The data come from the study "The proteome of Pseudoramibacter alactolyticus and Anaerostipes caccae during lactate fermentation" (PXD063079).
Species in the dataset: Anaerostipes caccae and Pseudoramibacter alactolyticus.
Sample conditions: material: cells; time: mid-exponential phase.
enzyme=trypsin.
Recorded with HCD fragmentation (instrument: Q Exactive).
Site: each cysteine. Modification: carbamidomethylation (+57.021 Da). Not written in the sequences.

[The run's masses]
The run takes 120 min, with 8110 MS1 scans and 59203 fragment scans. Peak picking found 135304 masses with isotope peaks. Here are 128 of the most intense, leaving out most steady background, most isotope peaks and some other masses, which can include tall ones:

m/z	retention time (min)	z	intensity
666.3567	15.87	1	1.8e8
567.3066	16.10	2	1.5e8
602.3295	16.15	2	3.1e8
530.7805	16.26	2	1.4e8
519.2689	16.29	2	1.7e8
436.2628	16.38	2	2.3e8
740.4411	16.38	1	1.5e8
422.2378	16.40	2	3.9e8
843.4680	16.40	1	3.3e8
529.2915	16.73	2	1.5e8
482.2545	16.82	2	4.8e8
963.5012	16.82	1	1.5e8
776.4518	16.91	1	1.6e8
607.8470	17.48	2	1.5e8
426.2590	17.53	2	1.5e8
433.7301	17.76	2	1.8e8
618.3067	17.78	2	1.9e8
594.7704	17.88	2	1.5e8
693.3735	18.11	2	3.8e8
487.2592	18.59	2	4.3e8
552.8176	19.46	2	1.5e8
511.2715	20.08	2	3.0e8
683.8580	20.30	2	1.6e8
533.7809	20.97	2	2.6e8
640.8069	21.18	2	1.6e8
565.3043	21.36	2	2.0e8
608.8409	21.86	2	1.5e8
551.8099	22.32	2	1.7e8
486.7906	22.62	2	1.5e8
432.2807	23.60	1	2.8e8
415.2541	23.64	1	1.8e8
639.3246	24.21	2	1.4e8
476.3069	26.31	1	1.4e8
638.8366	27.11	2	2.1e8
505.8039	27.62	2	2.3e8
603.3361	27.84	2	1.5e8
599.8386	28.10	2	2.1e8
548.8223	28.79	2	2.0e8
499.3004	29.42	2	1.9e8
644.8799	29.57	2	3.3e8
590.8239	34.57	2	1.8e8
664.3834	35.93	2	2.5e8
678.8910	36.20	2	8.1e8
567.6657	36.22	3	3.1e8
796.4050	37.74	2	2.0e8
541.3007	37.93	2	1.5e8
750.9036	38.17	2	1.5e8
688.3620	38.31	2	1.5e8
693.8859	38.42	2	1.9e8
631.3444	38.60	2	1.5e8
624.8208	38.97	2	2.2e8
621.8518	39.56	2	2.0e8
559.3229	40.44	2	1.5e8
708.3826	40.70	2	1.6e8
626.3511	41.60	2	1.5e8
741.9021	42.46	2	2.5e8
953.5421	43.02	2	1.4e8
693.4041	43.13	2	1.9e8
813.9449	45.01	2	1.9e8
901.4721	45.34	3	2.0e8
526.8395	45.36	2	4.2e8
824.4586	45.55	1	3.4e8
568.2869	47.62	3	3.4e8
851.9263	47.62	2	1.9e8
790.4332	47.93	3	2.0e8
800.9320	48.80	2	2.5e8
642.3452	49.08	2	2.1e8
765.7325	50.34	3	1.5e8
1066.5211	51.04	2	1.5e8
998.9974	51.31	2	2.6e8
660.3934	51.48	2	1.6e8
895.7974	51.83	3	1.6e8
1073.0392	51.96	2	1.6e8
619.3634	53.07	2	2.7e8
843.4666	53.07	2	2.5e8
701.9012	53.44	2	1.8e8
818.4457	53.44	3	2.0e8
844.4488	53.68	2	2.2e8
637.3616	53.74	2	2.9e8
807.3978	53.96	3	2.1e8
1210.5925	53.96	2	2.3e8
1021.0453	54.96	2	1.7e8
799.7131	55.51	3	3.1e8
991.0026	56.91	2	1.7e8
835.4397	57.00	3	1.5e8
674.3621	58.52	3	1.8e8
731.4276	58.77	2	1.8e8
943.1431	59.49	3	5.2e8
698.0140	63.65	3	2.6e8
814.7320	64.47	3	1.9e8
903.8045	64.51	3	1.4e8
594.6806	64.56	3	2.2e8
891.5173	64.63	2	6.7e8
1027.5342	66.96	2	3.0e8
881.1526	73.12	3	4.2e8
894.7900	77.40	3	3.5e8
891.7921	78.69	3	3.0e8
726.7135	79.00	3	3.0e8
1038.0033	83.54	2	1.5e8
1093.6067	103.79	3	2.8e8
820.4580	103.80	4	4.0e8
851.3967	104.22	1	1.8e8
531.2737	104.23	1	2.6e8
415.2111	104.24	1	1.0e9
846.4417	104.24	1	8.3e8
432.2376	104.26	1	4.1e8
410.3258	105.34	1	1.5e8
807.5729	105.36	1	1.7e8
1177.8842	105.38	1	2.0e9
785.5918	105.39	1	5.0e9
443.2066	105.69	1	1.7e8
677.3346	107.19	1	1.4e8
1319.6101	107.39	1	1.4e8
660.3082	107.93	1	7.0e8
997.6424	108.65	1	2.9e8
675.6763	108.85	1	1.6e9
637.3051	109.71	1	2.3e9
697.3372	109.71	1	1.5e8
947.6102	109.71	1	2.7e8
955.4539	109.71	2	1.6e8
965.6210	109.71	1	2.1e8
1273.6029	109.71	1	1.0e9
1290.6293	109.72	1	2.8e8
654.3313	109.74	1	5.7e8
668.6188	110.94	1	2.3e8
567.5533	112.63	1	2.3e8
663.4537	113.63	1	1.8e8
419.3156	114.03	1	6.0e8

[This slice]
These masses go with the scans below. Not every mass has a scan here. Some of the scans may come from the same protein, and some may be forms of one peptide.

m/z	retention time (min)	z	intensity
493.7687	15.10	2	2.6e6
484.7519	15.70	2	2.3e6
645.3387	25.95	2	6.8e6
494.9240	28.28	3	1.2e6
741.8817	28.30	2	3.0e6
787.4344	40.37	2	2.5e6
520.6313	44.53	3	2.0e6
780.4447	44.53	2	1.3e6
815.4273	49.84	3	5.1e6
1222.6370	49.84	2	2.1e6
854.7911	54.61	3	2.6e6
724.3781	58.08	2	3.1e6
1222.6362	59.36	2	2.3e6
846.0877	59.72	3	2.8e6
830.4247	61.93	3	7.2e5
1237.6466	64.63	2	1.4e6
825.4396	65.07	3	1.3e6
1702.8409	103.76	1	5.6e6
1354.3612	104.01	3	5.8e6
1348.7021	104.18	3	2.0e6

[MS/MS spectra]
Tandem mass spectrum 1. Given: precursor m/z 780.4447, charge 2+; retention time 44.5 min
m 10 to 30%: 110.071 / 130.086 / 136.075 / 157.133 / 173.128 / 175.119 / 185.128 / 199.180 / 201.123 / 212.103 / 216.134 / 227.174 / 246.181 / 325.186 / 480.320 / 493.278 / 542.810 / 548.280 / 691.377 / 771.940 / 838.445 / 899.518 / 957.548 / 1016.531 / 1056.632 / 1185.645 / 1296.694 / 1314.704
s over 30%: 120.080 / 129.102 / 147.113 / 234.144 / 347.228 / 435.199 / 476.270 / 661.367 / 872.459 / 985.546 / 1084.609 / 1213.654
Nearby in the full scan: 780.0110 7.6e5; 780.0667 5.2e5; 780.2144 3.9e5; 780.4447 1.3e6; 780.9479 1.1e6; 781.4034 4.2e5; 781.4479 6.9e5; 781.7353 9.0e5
Assignment: RYDLIPNLVETVK 0.99
Source protein: LemA family protein (HMP0721_0294, E6ME61)
Peak identities: y(1)-H2O (129.102), y(1)-NH3 (130.086), immonium Y (136.075), y(1) (147.113), internal TV-CO (173.128), internal LI-CO (199.180), internal TV (201.123), internal PN (212.103), internal LI (227.174), y(2) (246.181), internal IPN (325.186), y(3) (347.228), b(3) (435.199), y(4) (476.270), b(8)²⁺ (493.278), b(9)²⁺ (542.810), b(4) (548.280), b(5) (661.367), b(7) (872.459), y(8) (899.518), a(8) (957.548), b(8) (985.546), b(9) (1084.609), b(10) (1213.654), b(11)-H2O (1296.694), b(11) (1314.704)

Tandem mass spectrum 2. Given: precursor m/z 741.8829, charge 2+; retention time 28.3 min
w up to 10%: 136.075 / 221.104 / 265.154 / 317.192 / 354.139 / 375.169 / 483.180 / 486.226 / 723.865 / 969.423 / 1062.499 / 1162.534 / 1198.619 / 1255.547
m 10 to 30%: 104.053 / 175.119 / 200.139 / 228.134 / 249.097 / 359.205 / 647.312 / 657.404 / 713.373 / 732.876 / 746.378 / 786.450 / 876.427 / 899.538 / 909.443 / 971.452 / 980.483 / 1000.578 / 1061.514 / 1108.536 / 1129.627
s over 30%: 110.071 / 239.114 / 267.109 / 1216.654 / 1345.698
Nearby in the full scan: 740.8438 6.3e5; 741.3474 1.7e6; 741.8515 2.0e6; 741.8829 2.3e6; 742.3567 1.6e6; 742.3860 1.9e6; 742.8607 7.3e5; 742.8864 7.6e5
Assignment: HESETLEQVIAAR 0.99
Source protein: LemA family protein (HMP0721_0294, E6ME61)
Peak identities: immonium H (110.071), y(1) (175.119), a(2) (239.114), b(2)-H2O (249.097), b(2) (267.109), y(3) (317.192), b(3) (354.139), b(4) (483.180), y(6) (657.404), precursor-H2O²⁺ (732.876), y(7) (786.450), y(8) (899.538), y(9) (1000.578), y(10) (1129.627), y(11) (1216.654), y(12) (1345.698)
Apparently also in the isolation window: NLM(+15.99)QAYVGESQAR (2+, m/z 741.85): b(2) (228.134), b(3) (375.169), y(6) (647.312), y(7) (746.378), y(8) (909.443), y(9) (980.483), y(10) (1108.536)

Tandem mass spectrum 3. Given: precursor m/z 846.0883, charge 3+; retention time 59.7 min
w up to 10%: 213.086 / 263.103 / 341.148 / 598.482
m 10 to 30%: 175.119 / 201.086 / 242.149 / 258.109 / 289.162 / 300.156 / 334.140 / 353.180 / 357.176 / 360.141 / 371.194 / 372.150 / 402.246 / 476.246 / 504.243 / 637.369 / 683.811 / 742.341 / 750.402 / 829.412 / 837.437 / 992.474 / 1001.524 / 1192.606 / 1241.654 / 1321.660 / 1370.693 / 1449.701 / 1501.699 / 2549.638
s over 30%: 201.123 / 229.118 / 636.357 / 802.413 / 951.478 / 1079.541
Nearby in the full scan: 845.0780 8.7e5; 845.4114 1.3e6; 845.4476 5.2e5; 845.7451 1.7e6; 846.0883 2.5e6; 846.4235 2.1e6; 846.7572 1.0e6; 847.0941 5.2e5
Assignment: GLADFVNQELQEIQNSNPHINR 0.99
Source protein: Cell division protein ZapA (HMP0721_0579, E6MEZ6)
Peak identities: y(1) (175.119), b(3) (242.149), internal QE (258.109), internal DF (263.103), y(2) (289.162), internal LAD (300.156), internal ADF (334.140), internal QEL-H2O (353.180), b(4) (357.176), internal QEL (371.194), internal NQE (372.150), y(3) (402.246), y(8)²⁺ (476.246), b(5) (504.243), y(5) (636.357), y(6) (750.402), y(7) (837.437), y(8) (951.478), y(9) (1079.541), y(10) (1192.606), y(11) (1321.660), y(12) (1449.701)

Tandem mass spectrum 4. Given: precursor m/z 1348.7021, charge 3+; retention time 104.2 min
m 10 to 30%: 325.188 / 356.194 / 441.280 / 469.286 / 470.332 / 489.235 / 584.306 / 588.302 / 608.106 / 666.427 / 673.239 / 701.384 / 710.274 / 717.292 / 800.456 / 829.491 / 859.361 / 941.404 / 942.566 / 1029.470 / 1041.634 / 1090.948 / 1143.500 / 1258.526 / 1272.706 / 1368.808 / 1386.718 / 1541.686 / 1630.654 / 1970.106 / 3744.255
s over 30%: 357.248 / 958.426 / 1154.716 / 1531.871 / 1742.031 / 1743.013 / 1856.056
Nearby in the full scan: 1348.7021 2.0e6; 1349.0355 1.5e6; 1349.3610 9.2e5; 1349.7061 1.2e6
Assignment: IQNIDCDVANDGEEGLLFALNPIYDVIVLDIMLPLK at M+1 0.98
Source protein: Stage 0 sporulation protein A homolog (HMP0721_0554, E6MEX1)
Peak identities: internal LNP (325.188), b(3) (356.194), y(3) (357.248), a(4) (441.280), b(4) (469.286), y(4) (470.332), internal PIYD (489.235), b(5) (584.306), internal PIYDV (588.302), internal PIYDVI (701.384), y(7) (829.491), b(7) (859.361), b(8)-NH3 (941.404), y(8) (942.566), b(8) (958.426), b(9) (1029.470), y(9) (1041.634), b(10) (1143.500), y(10) (1154.716), b(11) (1258.526), y(12) (1368.808), y(13) (1531.871), b(15) (1630.654), y(15) (1742.031), y(16) (1856.056)

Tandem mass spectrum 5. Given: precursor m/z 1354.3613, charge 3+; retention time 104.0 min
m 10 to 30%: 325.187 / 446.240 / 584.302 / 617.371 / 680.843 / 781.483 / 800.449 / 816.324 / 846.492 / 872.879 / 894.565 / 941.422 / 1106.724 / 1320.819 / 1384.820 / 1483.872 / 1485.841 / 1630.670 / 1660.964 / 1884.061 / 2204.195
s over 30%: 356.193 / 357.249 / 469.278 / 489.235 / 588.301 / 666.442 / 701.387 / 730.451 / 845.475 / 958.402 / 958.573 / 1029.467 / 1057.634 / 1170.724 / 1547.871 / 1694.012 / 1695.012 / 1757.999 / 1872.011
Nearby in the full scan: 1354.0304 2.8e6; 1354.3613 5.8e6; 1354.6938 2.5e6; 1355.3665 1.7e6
Assignment: IQNIDCDVAN(+0.98)DGEEGLLFALNPIYDVIVLDIM(+15.99)LPLK at M+1 0.45; else IQNIDCDVANDGEEGLLFALNPIYDVIVLDIM(+15.99)LPLK at M+2 0.30; else IQNIDCDVANDGEEGLLFALN(+0.98)PIYDVIVLDIM(+15.99)LPLK at M+1 0.15
The 1 Da shift has two readings: isotope or deamidation.
Source protein: Stage 0 sporulation protein A homolog (HMP0721_0554, E6MEX1)
Peak identities, taking the likeliest candidate: internal LNP (325.187), b(3) (356.193), y(3) (357.249), internal FALN (446.240), b(4) (469.278), internal PIYD (489.235), b(5) (584.302), internal PIYDV (588.301), y(5) (617.371), internal PIYDVI (701.387), y(6) (730.451), y(7)-CH4SO (781.483), y(7) (845.475), y(8)-CH4SO (894.565), b(8)-NH3 (941.422), y(8) (958.573), b(9) (1029.467), y(9) (1057.634), y(10)-CH4SO (1106.724), y(10) (1170.724), y(12)-CH4SO (1320.819), y(12) (1384.820), y(13)-CH4SO (1483.872), y(13) (1547.871), y(14) (1660.964), y(15)-CH4SO (1694.012), y(15)-CH4SO M+1 (1695.012), y(15) (1757.999)

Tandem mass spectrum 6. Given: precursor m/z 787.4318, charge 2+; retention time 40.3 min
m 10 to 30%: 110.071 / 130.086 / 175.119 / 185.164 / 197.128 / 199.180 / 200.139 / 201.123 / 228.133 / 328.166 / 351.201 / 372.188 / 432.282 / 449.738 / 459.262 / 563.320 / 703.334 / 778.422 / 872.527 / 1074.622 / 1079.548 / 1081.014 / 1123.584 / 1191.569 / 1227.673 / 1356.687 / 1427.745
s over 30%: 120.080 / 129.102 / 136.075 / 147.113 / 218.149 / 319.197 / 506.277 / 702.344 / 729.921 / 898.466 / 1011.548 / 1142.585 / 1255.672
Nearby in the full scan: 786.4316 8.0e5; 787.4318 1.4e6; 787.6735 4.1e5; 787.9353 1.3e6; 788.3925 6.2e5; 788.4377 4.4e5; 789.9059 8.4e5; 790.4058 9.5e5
Assignment: DRDITTPVLMLTAK 0.99
Source protein: Stage 0 sporulation protein A homolog (HMP0721_0554, E6MEX1)
Peak identities: y(1)-H2O (129.102), y(1)-NH3 (130.086), y(1) (147.113), internal PV (197.128), y(2)-H2O (200.139), y(2)-NH3 (201.123), y(2) (218.149), y(3) (319.197), y(4) (432.282), b(8)²⁺ (449.738), internal LMLT (459.262), b(9)²⁺ (506.277), y(5) (563.320), b(6) (702.344), y(13)²⁺ (729.921), precursor-H2O²⁺ (778.422), y(8) (872.527), b(8) (898.466), b(9) (1011.548), y(10) (1074.622), b(10) (1142.585), a(11) (1227.673), b(11) (1255.672), b(13) (1427.745)

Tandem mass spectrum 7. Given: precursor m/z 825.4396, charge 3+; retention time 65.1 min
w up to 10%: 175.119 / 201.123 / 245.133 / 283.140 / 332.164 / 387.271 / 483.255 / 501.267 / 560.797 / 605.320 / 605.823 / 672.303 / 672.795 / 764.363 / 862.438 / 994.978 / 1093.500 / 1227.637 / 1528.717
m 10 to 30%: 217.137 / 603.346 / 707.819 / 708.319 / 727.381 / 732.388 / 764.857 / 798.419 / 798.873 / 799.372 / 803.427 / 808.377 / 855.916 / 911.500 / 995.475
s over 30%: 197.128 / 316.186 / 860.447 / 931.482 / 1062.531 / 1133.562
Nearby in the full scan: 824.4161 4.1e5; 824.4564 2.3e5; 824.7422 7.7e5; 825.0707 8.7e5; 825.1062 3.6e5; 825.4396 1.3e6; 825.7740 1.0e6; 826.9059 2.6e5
Assignment: MISPQGIAIGTSAIAMAGAESEVLR at M+1 0.90
Source protein: L-lactate permease (HMP0721_1532, E6MHP7)
Peak identities: y(1) (175.119), internal IS (201.123), a(2) (217.137), b(2) (245.133), internal PQG (283.140), b(3) (332.164), y(3) (387.271), y(5) (603.346), b(7) (727.381), y(6) (732.388), b(8) (798.419), y(7) (803.427), y(8) (860.447), b(9) (911.500), y(9) (931.482), y(10) (1062.531), y(11) (1133.562), b(13) (1227.637)

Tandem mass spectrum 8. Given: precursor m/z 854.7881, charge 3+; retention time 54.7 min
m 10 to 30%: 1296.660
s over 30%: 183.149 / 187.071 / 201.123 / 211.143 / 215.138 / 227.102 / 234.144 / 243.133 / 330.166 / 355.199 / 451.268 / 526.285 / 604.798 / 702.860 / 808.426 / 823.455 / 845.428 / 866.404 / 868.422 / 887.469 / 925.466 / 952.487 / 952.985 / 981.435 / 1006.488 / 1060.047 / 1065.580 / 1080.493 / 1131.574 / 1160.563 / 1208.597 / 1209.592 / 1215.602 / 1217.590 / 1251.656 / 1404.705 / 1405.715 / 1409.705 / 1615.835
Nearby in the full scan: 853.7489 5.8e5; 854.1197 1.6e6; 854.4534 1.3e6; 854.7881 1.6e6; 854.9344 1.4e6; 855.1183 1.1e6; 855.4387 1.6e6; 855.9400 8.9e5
Assignment: SIELTIMGTPLPVKVDGNEDYIR at M+2 0.90
Source protein: Cell division protein ZapA (HMP0721_0579, E6MEZ6)
Peak identities: b(2) (201.123), b(3) (330.166), y(3) (451.268), b(5)-H2O (526.285), y(10)²⁺ (604.798), y(12)²⁺ (702.860), b(8) (845.428), y(7) (866.404), y(17)²⁺ (952.487), y(17)²⁺ M+1 (952.985), y(8) (981.435), y(9) (1080.493), y(10) (1208.597), y(10) M+1 (1209.592), y(12) (1404.705), y(12) M+1 (1405.715)

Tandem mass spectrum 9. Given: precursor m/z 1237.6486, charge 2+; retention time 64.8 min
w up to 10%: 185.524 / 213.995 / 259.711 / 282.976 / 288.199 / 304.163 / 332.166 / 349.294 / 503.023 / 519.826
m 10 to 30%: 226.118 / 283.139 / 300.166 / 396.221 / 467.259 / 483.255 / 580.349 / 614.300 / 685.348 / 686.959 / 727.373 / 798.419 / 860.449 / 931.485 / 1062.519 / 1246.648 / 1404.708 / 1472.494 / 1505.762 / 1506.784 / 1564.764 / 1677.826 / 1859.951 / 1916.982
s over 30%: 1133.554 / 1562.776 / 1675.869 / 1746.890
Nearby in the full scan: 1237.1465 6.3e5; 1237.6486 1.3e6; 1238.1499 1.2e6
Assignment: MISPQGIAIGTSAIAMAGAESEVLR at M+1 0.99
Source protein: L-lactate permease (HMP0721_1532, E6MHP7)
Peak identities: internal PQ (226.118), internal PQG (283.139), y(2) (288.199), a(3) (304.163), b(3) (332.166), internal PQGI (396.221), internal PQGIA (467.259), b(6) (614.300), b(7) (727.373), b(8) (798.419), y(8) (860.449), y(9) (931.485), y(10) (1062.519), y(11) (1133.554), y(12) (1246.648), y(14) (1404.708), y(15) (1505.762), y(16) (1562.776), y(17) (1675.869), y(18) (1746.890), y(20) (1916.982)

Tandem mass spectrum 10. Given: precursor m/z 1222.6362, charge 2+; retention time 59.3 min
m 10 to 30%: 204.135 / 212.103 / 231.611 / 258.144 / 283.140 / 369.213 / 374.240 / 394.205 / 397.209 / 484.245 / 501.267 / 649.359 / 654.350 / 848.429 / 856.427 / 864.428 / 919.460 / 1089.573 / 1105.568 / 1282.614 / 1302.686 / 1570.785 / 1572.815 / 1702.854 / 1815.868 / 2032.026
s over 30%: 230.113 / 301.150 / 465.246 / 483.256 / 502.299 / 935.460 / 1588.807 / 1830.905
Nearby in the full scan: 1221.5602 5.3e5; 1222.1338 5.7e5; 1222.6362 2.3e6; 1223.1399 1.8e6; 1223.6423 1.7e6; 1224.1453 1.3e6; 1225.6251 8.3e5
Assignment: QTAISIGANPSWLAVANTM(+15.99)GAGIGK 0.99
Source protein: L-lactate permease (HMP0721_1532, E6MHP7)
Peak identities: y(2) (204.135), b(2)-H2O (212.103), b(2) (230.113), internal SIG (258.144), b(3)-H2O (283.140), b(3) (301.150), y(4) (374.240), b(4)-NH3 (397.209), b(5)-H2O (483.256), b(5)-NH3 (484.245), b(5) (501.267), y(6) (502.299), b(7)-NH3 (654.350), y(9) (864.428), y(10) (935.460), y(12) (1105.568), y(16)-H2O (1570.785), y(16) (1588.807), y(17) (1702.854), y(19) (1830.905)

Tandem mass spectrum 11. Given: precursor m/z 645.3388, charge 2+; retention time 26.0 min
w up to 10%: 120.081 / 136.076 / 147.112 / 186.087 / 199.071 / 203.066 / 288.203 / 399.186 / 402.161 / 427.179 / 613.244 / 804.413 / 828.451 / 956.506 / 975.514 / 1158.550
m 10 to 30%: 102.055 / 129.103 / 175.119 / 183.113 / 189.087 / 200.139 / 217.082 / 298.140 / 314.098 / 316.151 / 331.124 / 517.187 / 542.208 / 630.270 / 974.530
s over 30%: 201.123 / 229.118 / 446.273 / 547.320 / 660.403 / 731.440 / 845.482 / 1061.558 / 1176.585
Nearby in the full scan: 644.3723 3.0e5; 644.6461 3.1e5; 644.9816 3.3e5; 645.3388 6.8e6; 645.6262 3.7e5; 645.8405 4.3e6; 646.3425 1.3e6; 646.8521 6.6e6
Assignment: IDSENALTGTLR 0.99
Source protein: LemA family protein (HMP0721_0294, E6ME61)
Peak identities: immonium E (102.055), y(1) (175.119), internal NA (186.087), internal SE-CO (189.087), internal SE-H2O (199.071), a(2) (201.123), internal DS (203.066), internal SE (217.082), b(2) (229.118), y(2) (288.203), b(3)-H2O (298.140), b(3) (316.151), internal SEN (331.124), internal SENA (402.161), b(4)-H2O (427.179), y(4) (446.273), b(5)-NH3 (542.208), y(5) (547.320), b(6)-NH3 (613.244), b(6) (630.270), y(6) (660.403), y(7) (731.440), y(8)-NH3 (828.451), y(8) (845.482), y(9) (974.530), y(10) (1061.558), y(11) (1176.585)

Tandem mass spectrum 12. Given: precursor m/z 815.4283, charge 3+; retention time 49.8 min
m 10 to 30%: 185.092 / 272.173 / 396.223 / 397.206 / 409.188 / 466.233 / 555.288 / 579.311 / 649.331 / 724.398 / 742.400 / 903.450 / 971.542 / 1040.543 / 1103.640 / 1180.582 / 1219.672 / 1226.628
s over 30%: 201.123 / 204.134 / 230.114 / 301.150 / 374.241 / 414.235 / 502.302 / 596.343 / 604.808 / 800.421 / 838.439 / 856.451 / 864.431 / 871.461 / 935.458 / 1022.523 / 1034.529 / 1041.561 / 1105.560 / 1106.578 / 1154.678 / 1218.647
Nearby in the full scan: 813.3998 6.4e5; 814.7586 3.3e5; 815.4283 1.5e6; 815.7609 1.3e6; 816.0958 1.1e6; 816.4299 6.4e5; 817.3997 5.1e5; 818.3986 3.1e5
Same neutral mass as scan 10, at another charge, but 10 min earlier. Recurring here: that scan's b(2), b(3), y(2), y(4), y(6), y(9), y(10) and y(12).
Assignment: QTAISIGANPSWLAVANTM(+15.99)GAGIGK 0.99
Source protein: L-lactate permease (HMP0721_1532, E6MHP7)
Peak identities: internal PS (185.092), internal IS (201.123), y(2) (204.134), b(2) (230.114), b(3) (301.150), y(4) (374.241), b(4)-H2O (396.223), b(4)-NH3 (397.206), b(4) (414.235), y(6) (502.302), internal PSWLA (555.288), b(6)-H2O (596.343), y(7) (649.331), b(8)-H2O (724.398), b(8) (742.400), y(9)-CH4SO (800.421), b(9)-H2O (838.439), b(9) (856.451), y(9) (864.431), y(10)-CH4SO (871.461), y(10) (935.458), b(11)-H2O (1022.523), y(11) (1034.529), b(11) (1040.543), y(12)-CH4SO (1041.561), y(12) (1105.560), y(13) (1218.647), b(12) (1226.628)

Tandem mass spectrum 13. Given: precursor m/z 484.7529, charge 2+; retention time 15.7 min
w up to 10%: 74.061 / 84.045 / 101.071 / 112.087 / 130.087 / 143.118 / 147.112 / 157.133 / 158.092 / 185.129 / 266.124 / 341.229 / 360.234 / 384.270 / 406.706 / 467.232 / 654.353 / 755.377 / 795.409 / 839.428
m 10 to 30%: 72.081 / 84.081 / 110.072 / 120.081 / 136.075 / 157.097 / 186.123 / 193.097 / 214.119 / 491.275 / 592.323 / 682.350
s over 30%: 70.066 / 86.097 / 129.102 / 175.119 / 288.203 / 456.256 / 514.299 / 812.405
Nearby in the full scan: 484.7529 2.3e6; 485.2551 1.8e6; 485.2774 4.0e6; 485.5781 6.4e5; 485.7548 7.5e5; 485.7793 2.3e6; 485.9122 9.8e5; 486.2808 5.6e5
Assignment: GVGYTMGKR 0.99
Source protein: Stage 0 sporulation protein A homolog (HMP0721_0554, E6MEX1)
Peak identities: immonium V (72.081), immonium T (74.061), immonium K-NH3 (84.081), immonium R-NH3 (112.087), a(2) (129.102), immonium Y (136.075), b(2) (157.097), y(1)-NH3 (158.092), y(1) (175.119), a(3) (186.123), b(3) (214.119), y(3) (360.234), y(7)²⁺ (406.706), y(4) (491.275), y(5) (592.323), y(7) (812.405)

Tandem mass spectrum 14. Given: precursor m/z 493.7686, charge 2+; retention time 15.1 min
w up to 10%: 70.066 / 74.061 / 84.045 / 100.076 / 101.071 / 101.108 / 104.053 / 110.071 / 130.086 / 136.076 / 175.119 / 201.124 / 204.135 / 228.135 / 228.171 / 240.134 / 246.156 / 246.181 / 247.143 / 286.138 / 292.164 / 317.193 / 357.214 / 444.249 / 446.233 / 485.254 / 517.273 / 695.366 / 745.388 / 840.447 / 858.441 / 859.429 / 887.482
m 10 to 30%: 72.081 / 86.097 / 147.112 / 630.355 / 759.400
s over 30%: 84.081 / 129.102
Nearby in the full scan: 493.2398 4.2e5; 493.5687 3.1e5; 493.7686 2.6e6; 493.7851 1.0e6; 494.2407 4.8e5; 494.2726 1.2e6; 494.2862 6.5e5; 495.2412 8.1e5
Assignment: KYYNATVK 0.95
Source protein: LemA family protein (HMP0721_0294, E6ME61)
Peak identities: immonium V (72.081), immonium T (74.061), immonium K-NH3 (84.081), a(1) (101.108), y(1)-H2O (129.102), y(1)-NH3 (130.086), immonium Y (136.076), y(1) (147.112), y(4)-NH3²⁺ (201.124), y(2)-H2O (228.171), y(2) (246.181), b(2) (292.164), precursor-NH3²⁺ (485.254), y(6) (695.366), y(7) (858.441)

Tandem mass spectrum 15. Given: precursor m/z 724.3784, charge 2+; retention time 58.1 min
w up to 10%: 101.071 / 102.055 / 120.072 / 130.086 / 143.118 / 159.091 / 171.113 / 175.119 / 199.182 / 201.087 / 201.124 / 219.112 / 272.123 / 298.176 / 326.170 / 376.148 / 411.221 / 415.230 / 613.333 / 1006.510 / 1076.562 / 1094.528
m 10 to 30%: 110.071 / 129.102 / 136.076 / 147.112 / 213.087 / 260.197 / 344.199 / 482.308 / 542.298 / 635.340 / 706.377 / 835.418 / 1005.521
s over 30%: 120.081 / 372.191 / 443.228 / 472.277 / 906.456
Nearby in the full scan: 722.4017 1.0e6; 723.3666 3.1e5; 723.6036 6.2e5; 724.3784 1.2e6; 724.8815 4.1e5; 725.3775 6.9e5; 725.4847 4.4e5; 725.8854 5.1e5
Assignment: (-17.03)-QLFAVAEAYPDLK 0.99
Source protein: LemA family protein (HMP0721_0294, E6ME61)
Peak identities: immonium Q (101.071), immonium E (102.055), immonium F (120.081), y(1)-H2O (129.102), y(1)-NH3 (130.086), immonium Y (136.076), internal AV-CO (143.118), y(1) (147.112), internal AV (171.113), internal AE (201.087), internal PD (213.087), internal FA (219.112), y(2) (260.197), internal AEA (272.123), internal PDL (326.170), a(3) (344.199), b(3) (372.191), internal YPD (376.148), a(4) (415.230), b(4) (443.228), y(4) (472.277), b(5) (542.298), b(6) (613.333), y(5) (635.340), y(6) (706.377), y(7) (835.418), y(8) (906.456), y(9) (1005.521), y(10) (1076.562)

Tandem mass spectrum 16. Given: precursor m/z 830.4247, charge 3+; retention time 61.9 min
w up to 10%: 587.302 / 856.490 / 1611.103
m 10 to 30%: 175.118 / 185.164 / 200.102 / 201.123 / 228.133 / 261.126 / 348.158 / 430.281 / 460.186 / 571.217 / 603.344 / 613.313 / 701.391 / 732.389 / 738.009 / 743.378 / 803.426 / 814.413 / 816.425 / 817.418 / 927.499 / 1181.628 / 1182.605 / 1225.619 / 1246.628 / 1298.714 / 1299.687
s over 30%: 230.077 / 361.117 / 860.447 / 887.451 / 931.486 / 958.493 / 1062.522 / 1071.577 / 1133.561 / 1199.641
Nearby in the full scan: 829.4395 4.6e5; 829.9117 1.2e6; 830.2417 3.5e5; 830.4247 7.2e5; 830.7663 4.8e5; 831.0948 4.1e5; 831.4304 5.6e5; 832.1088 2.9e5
Assignment: M(+15.99)ISPQGIAIGTSAIAMAGAESEVLR 0.90
Source protein: L-lactate permease (HMP0721_1532, E6MHP7)
Peak identities: y(1) (175.118), internal AGA (200.102), internal IS (201.123), b(2) (261.126), b(3) (348.158), y(5) (603.344), y(6) (732.389), b(7) (743.378), y(7) (803.426), b(8) (814.413), y(8) (860.447), b(9) (927.499), y(9) (931.486), y(10) (1062.522), y(22)²⁺ (1071.577), y(11) (1133.561), b(13)-H2O (1225.619), y(12) (1246.628), y(13)-H2O (1299.687)

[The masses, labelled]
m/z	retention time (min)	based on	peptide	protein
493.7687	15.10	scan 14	KYYNATVK	LemA family protein (E6ME61)
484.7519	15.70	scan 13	GVGYTMGKR	Stage 0 sporulation protein A homolog (E6MEX1)
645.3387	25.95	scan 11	IDSENALTGTLR	LemA family protein (E6ME61)
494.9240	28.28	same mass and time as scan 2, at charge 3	HESETLEQVIAAR	LemA family protein (E6ME61)
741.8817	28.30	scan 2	HESETLEQVIAAR	LemA family protein (E6ME61)
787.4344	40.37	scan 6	DRDITTPVLMLTAK	Stage 0 sporulation protein A homolog (E6MEX1)
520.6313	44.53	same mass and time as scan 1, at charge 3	RYDLIPNLVETVK	LemA family protein (E6ME61)
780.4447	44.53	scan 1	RYDLIPNLVETVK	LemA family protein (E6ME61)
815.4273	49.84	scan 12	QTAISIGANPSWLAVANTM(+15.99)GAGIGK	L-lactate permease (E6MHP7)
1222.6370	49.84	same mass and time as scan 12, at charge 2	QTAISIGANPSWLAVANTM(+15.99)GAGIGK	L-lactate permease (E6MHP7)
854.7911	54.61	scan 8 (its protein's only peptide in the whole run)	SIELTIMGTPLPVKVDGNEDYIR at M+2	Cell division protein ZapA (E6MEZ6) (rests on one peptide)
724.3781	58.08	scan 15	(-17.03)-QLFAVAEAYPDLK	LemA family protein (E6ME61)
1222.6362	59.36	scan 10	QTAISIGANPSWLAVANTM(+15.99)GAGIGK	L-lactate permease (E6MHP7)
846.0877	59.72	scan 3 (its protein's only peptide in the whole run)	GLADFVNQELQEIQNSNPHINR	Cell division protein ZapA (E6MEZ6) (rests on one peptide)
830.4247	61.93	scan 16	M(+15.99)ISPQGIAIGTSAIAMAGAESEVLR	L-lactate permease (E6MHP7)
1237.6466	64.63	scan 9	MISPQGIAIGTSAIAMAGAESEVLR at M+1	L-lactate permease (E6MHP7)
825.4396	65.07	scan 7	MISPQGIAIGTSAIAMAGAESEVLR at M+1	L-lactate permease (E6MHP7)
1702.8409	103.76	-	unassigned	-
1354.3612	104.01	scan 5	IQNIDCDVAN(+0.98)DGEEGLLFALNPIYDVIVLDIM(+15.99)LPLK at M+1 (uncertain)	Stage 0 sporulation protein A homolog (E6MEX1)
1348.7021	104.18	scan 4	IQNIDCDVANDGEEGLLFALNPIYDVIVLDIMLPLK at M+1	Stage 0 sporulation protein A homolog (E6MEX1)

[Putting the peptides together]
- Scans 1, 2, 11, 14 and 15: 5 peptides of LemA family protein (HMP0721_0294, E6ME61). These scans cover residues 46-58, 63-75, 90-114 and 138-145 of its 185 residues.
- Scans 3 and 8: 2 peptides of Cell division protein ZapA (HMP0721_0579, E6MEZ6). These scans cover residues 7-51 of its 172 residues.
- Scans 4, 5, 6 and 13: 3 peptides of Stage 0 sporulation protein A homolog (HMP0721_0554, E6MEX1). These scans cover residues 4-39, 50-63 and 196-204 of its 204 residues.
- Scans 7, 9, 10, 12 and 16: 2 peptides of L-lactate permease (HMP0721_1532, E6MHP7). These scans cover residues 441-490 of its 517 residues.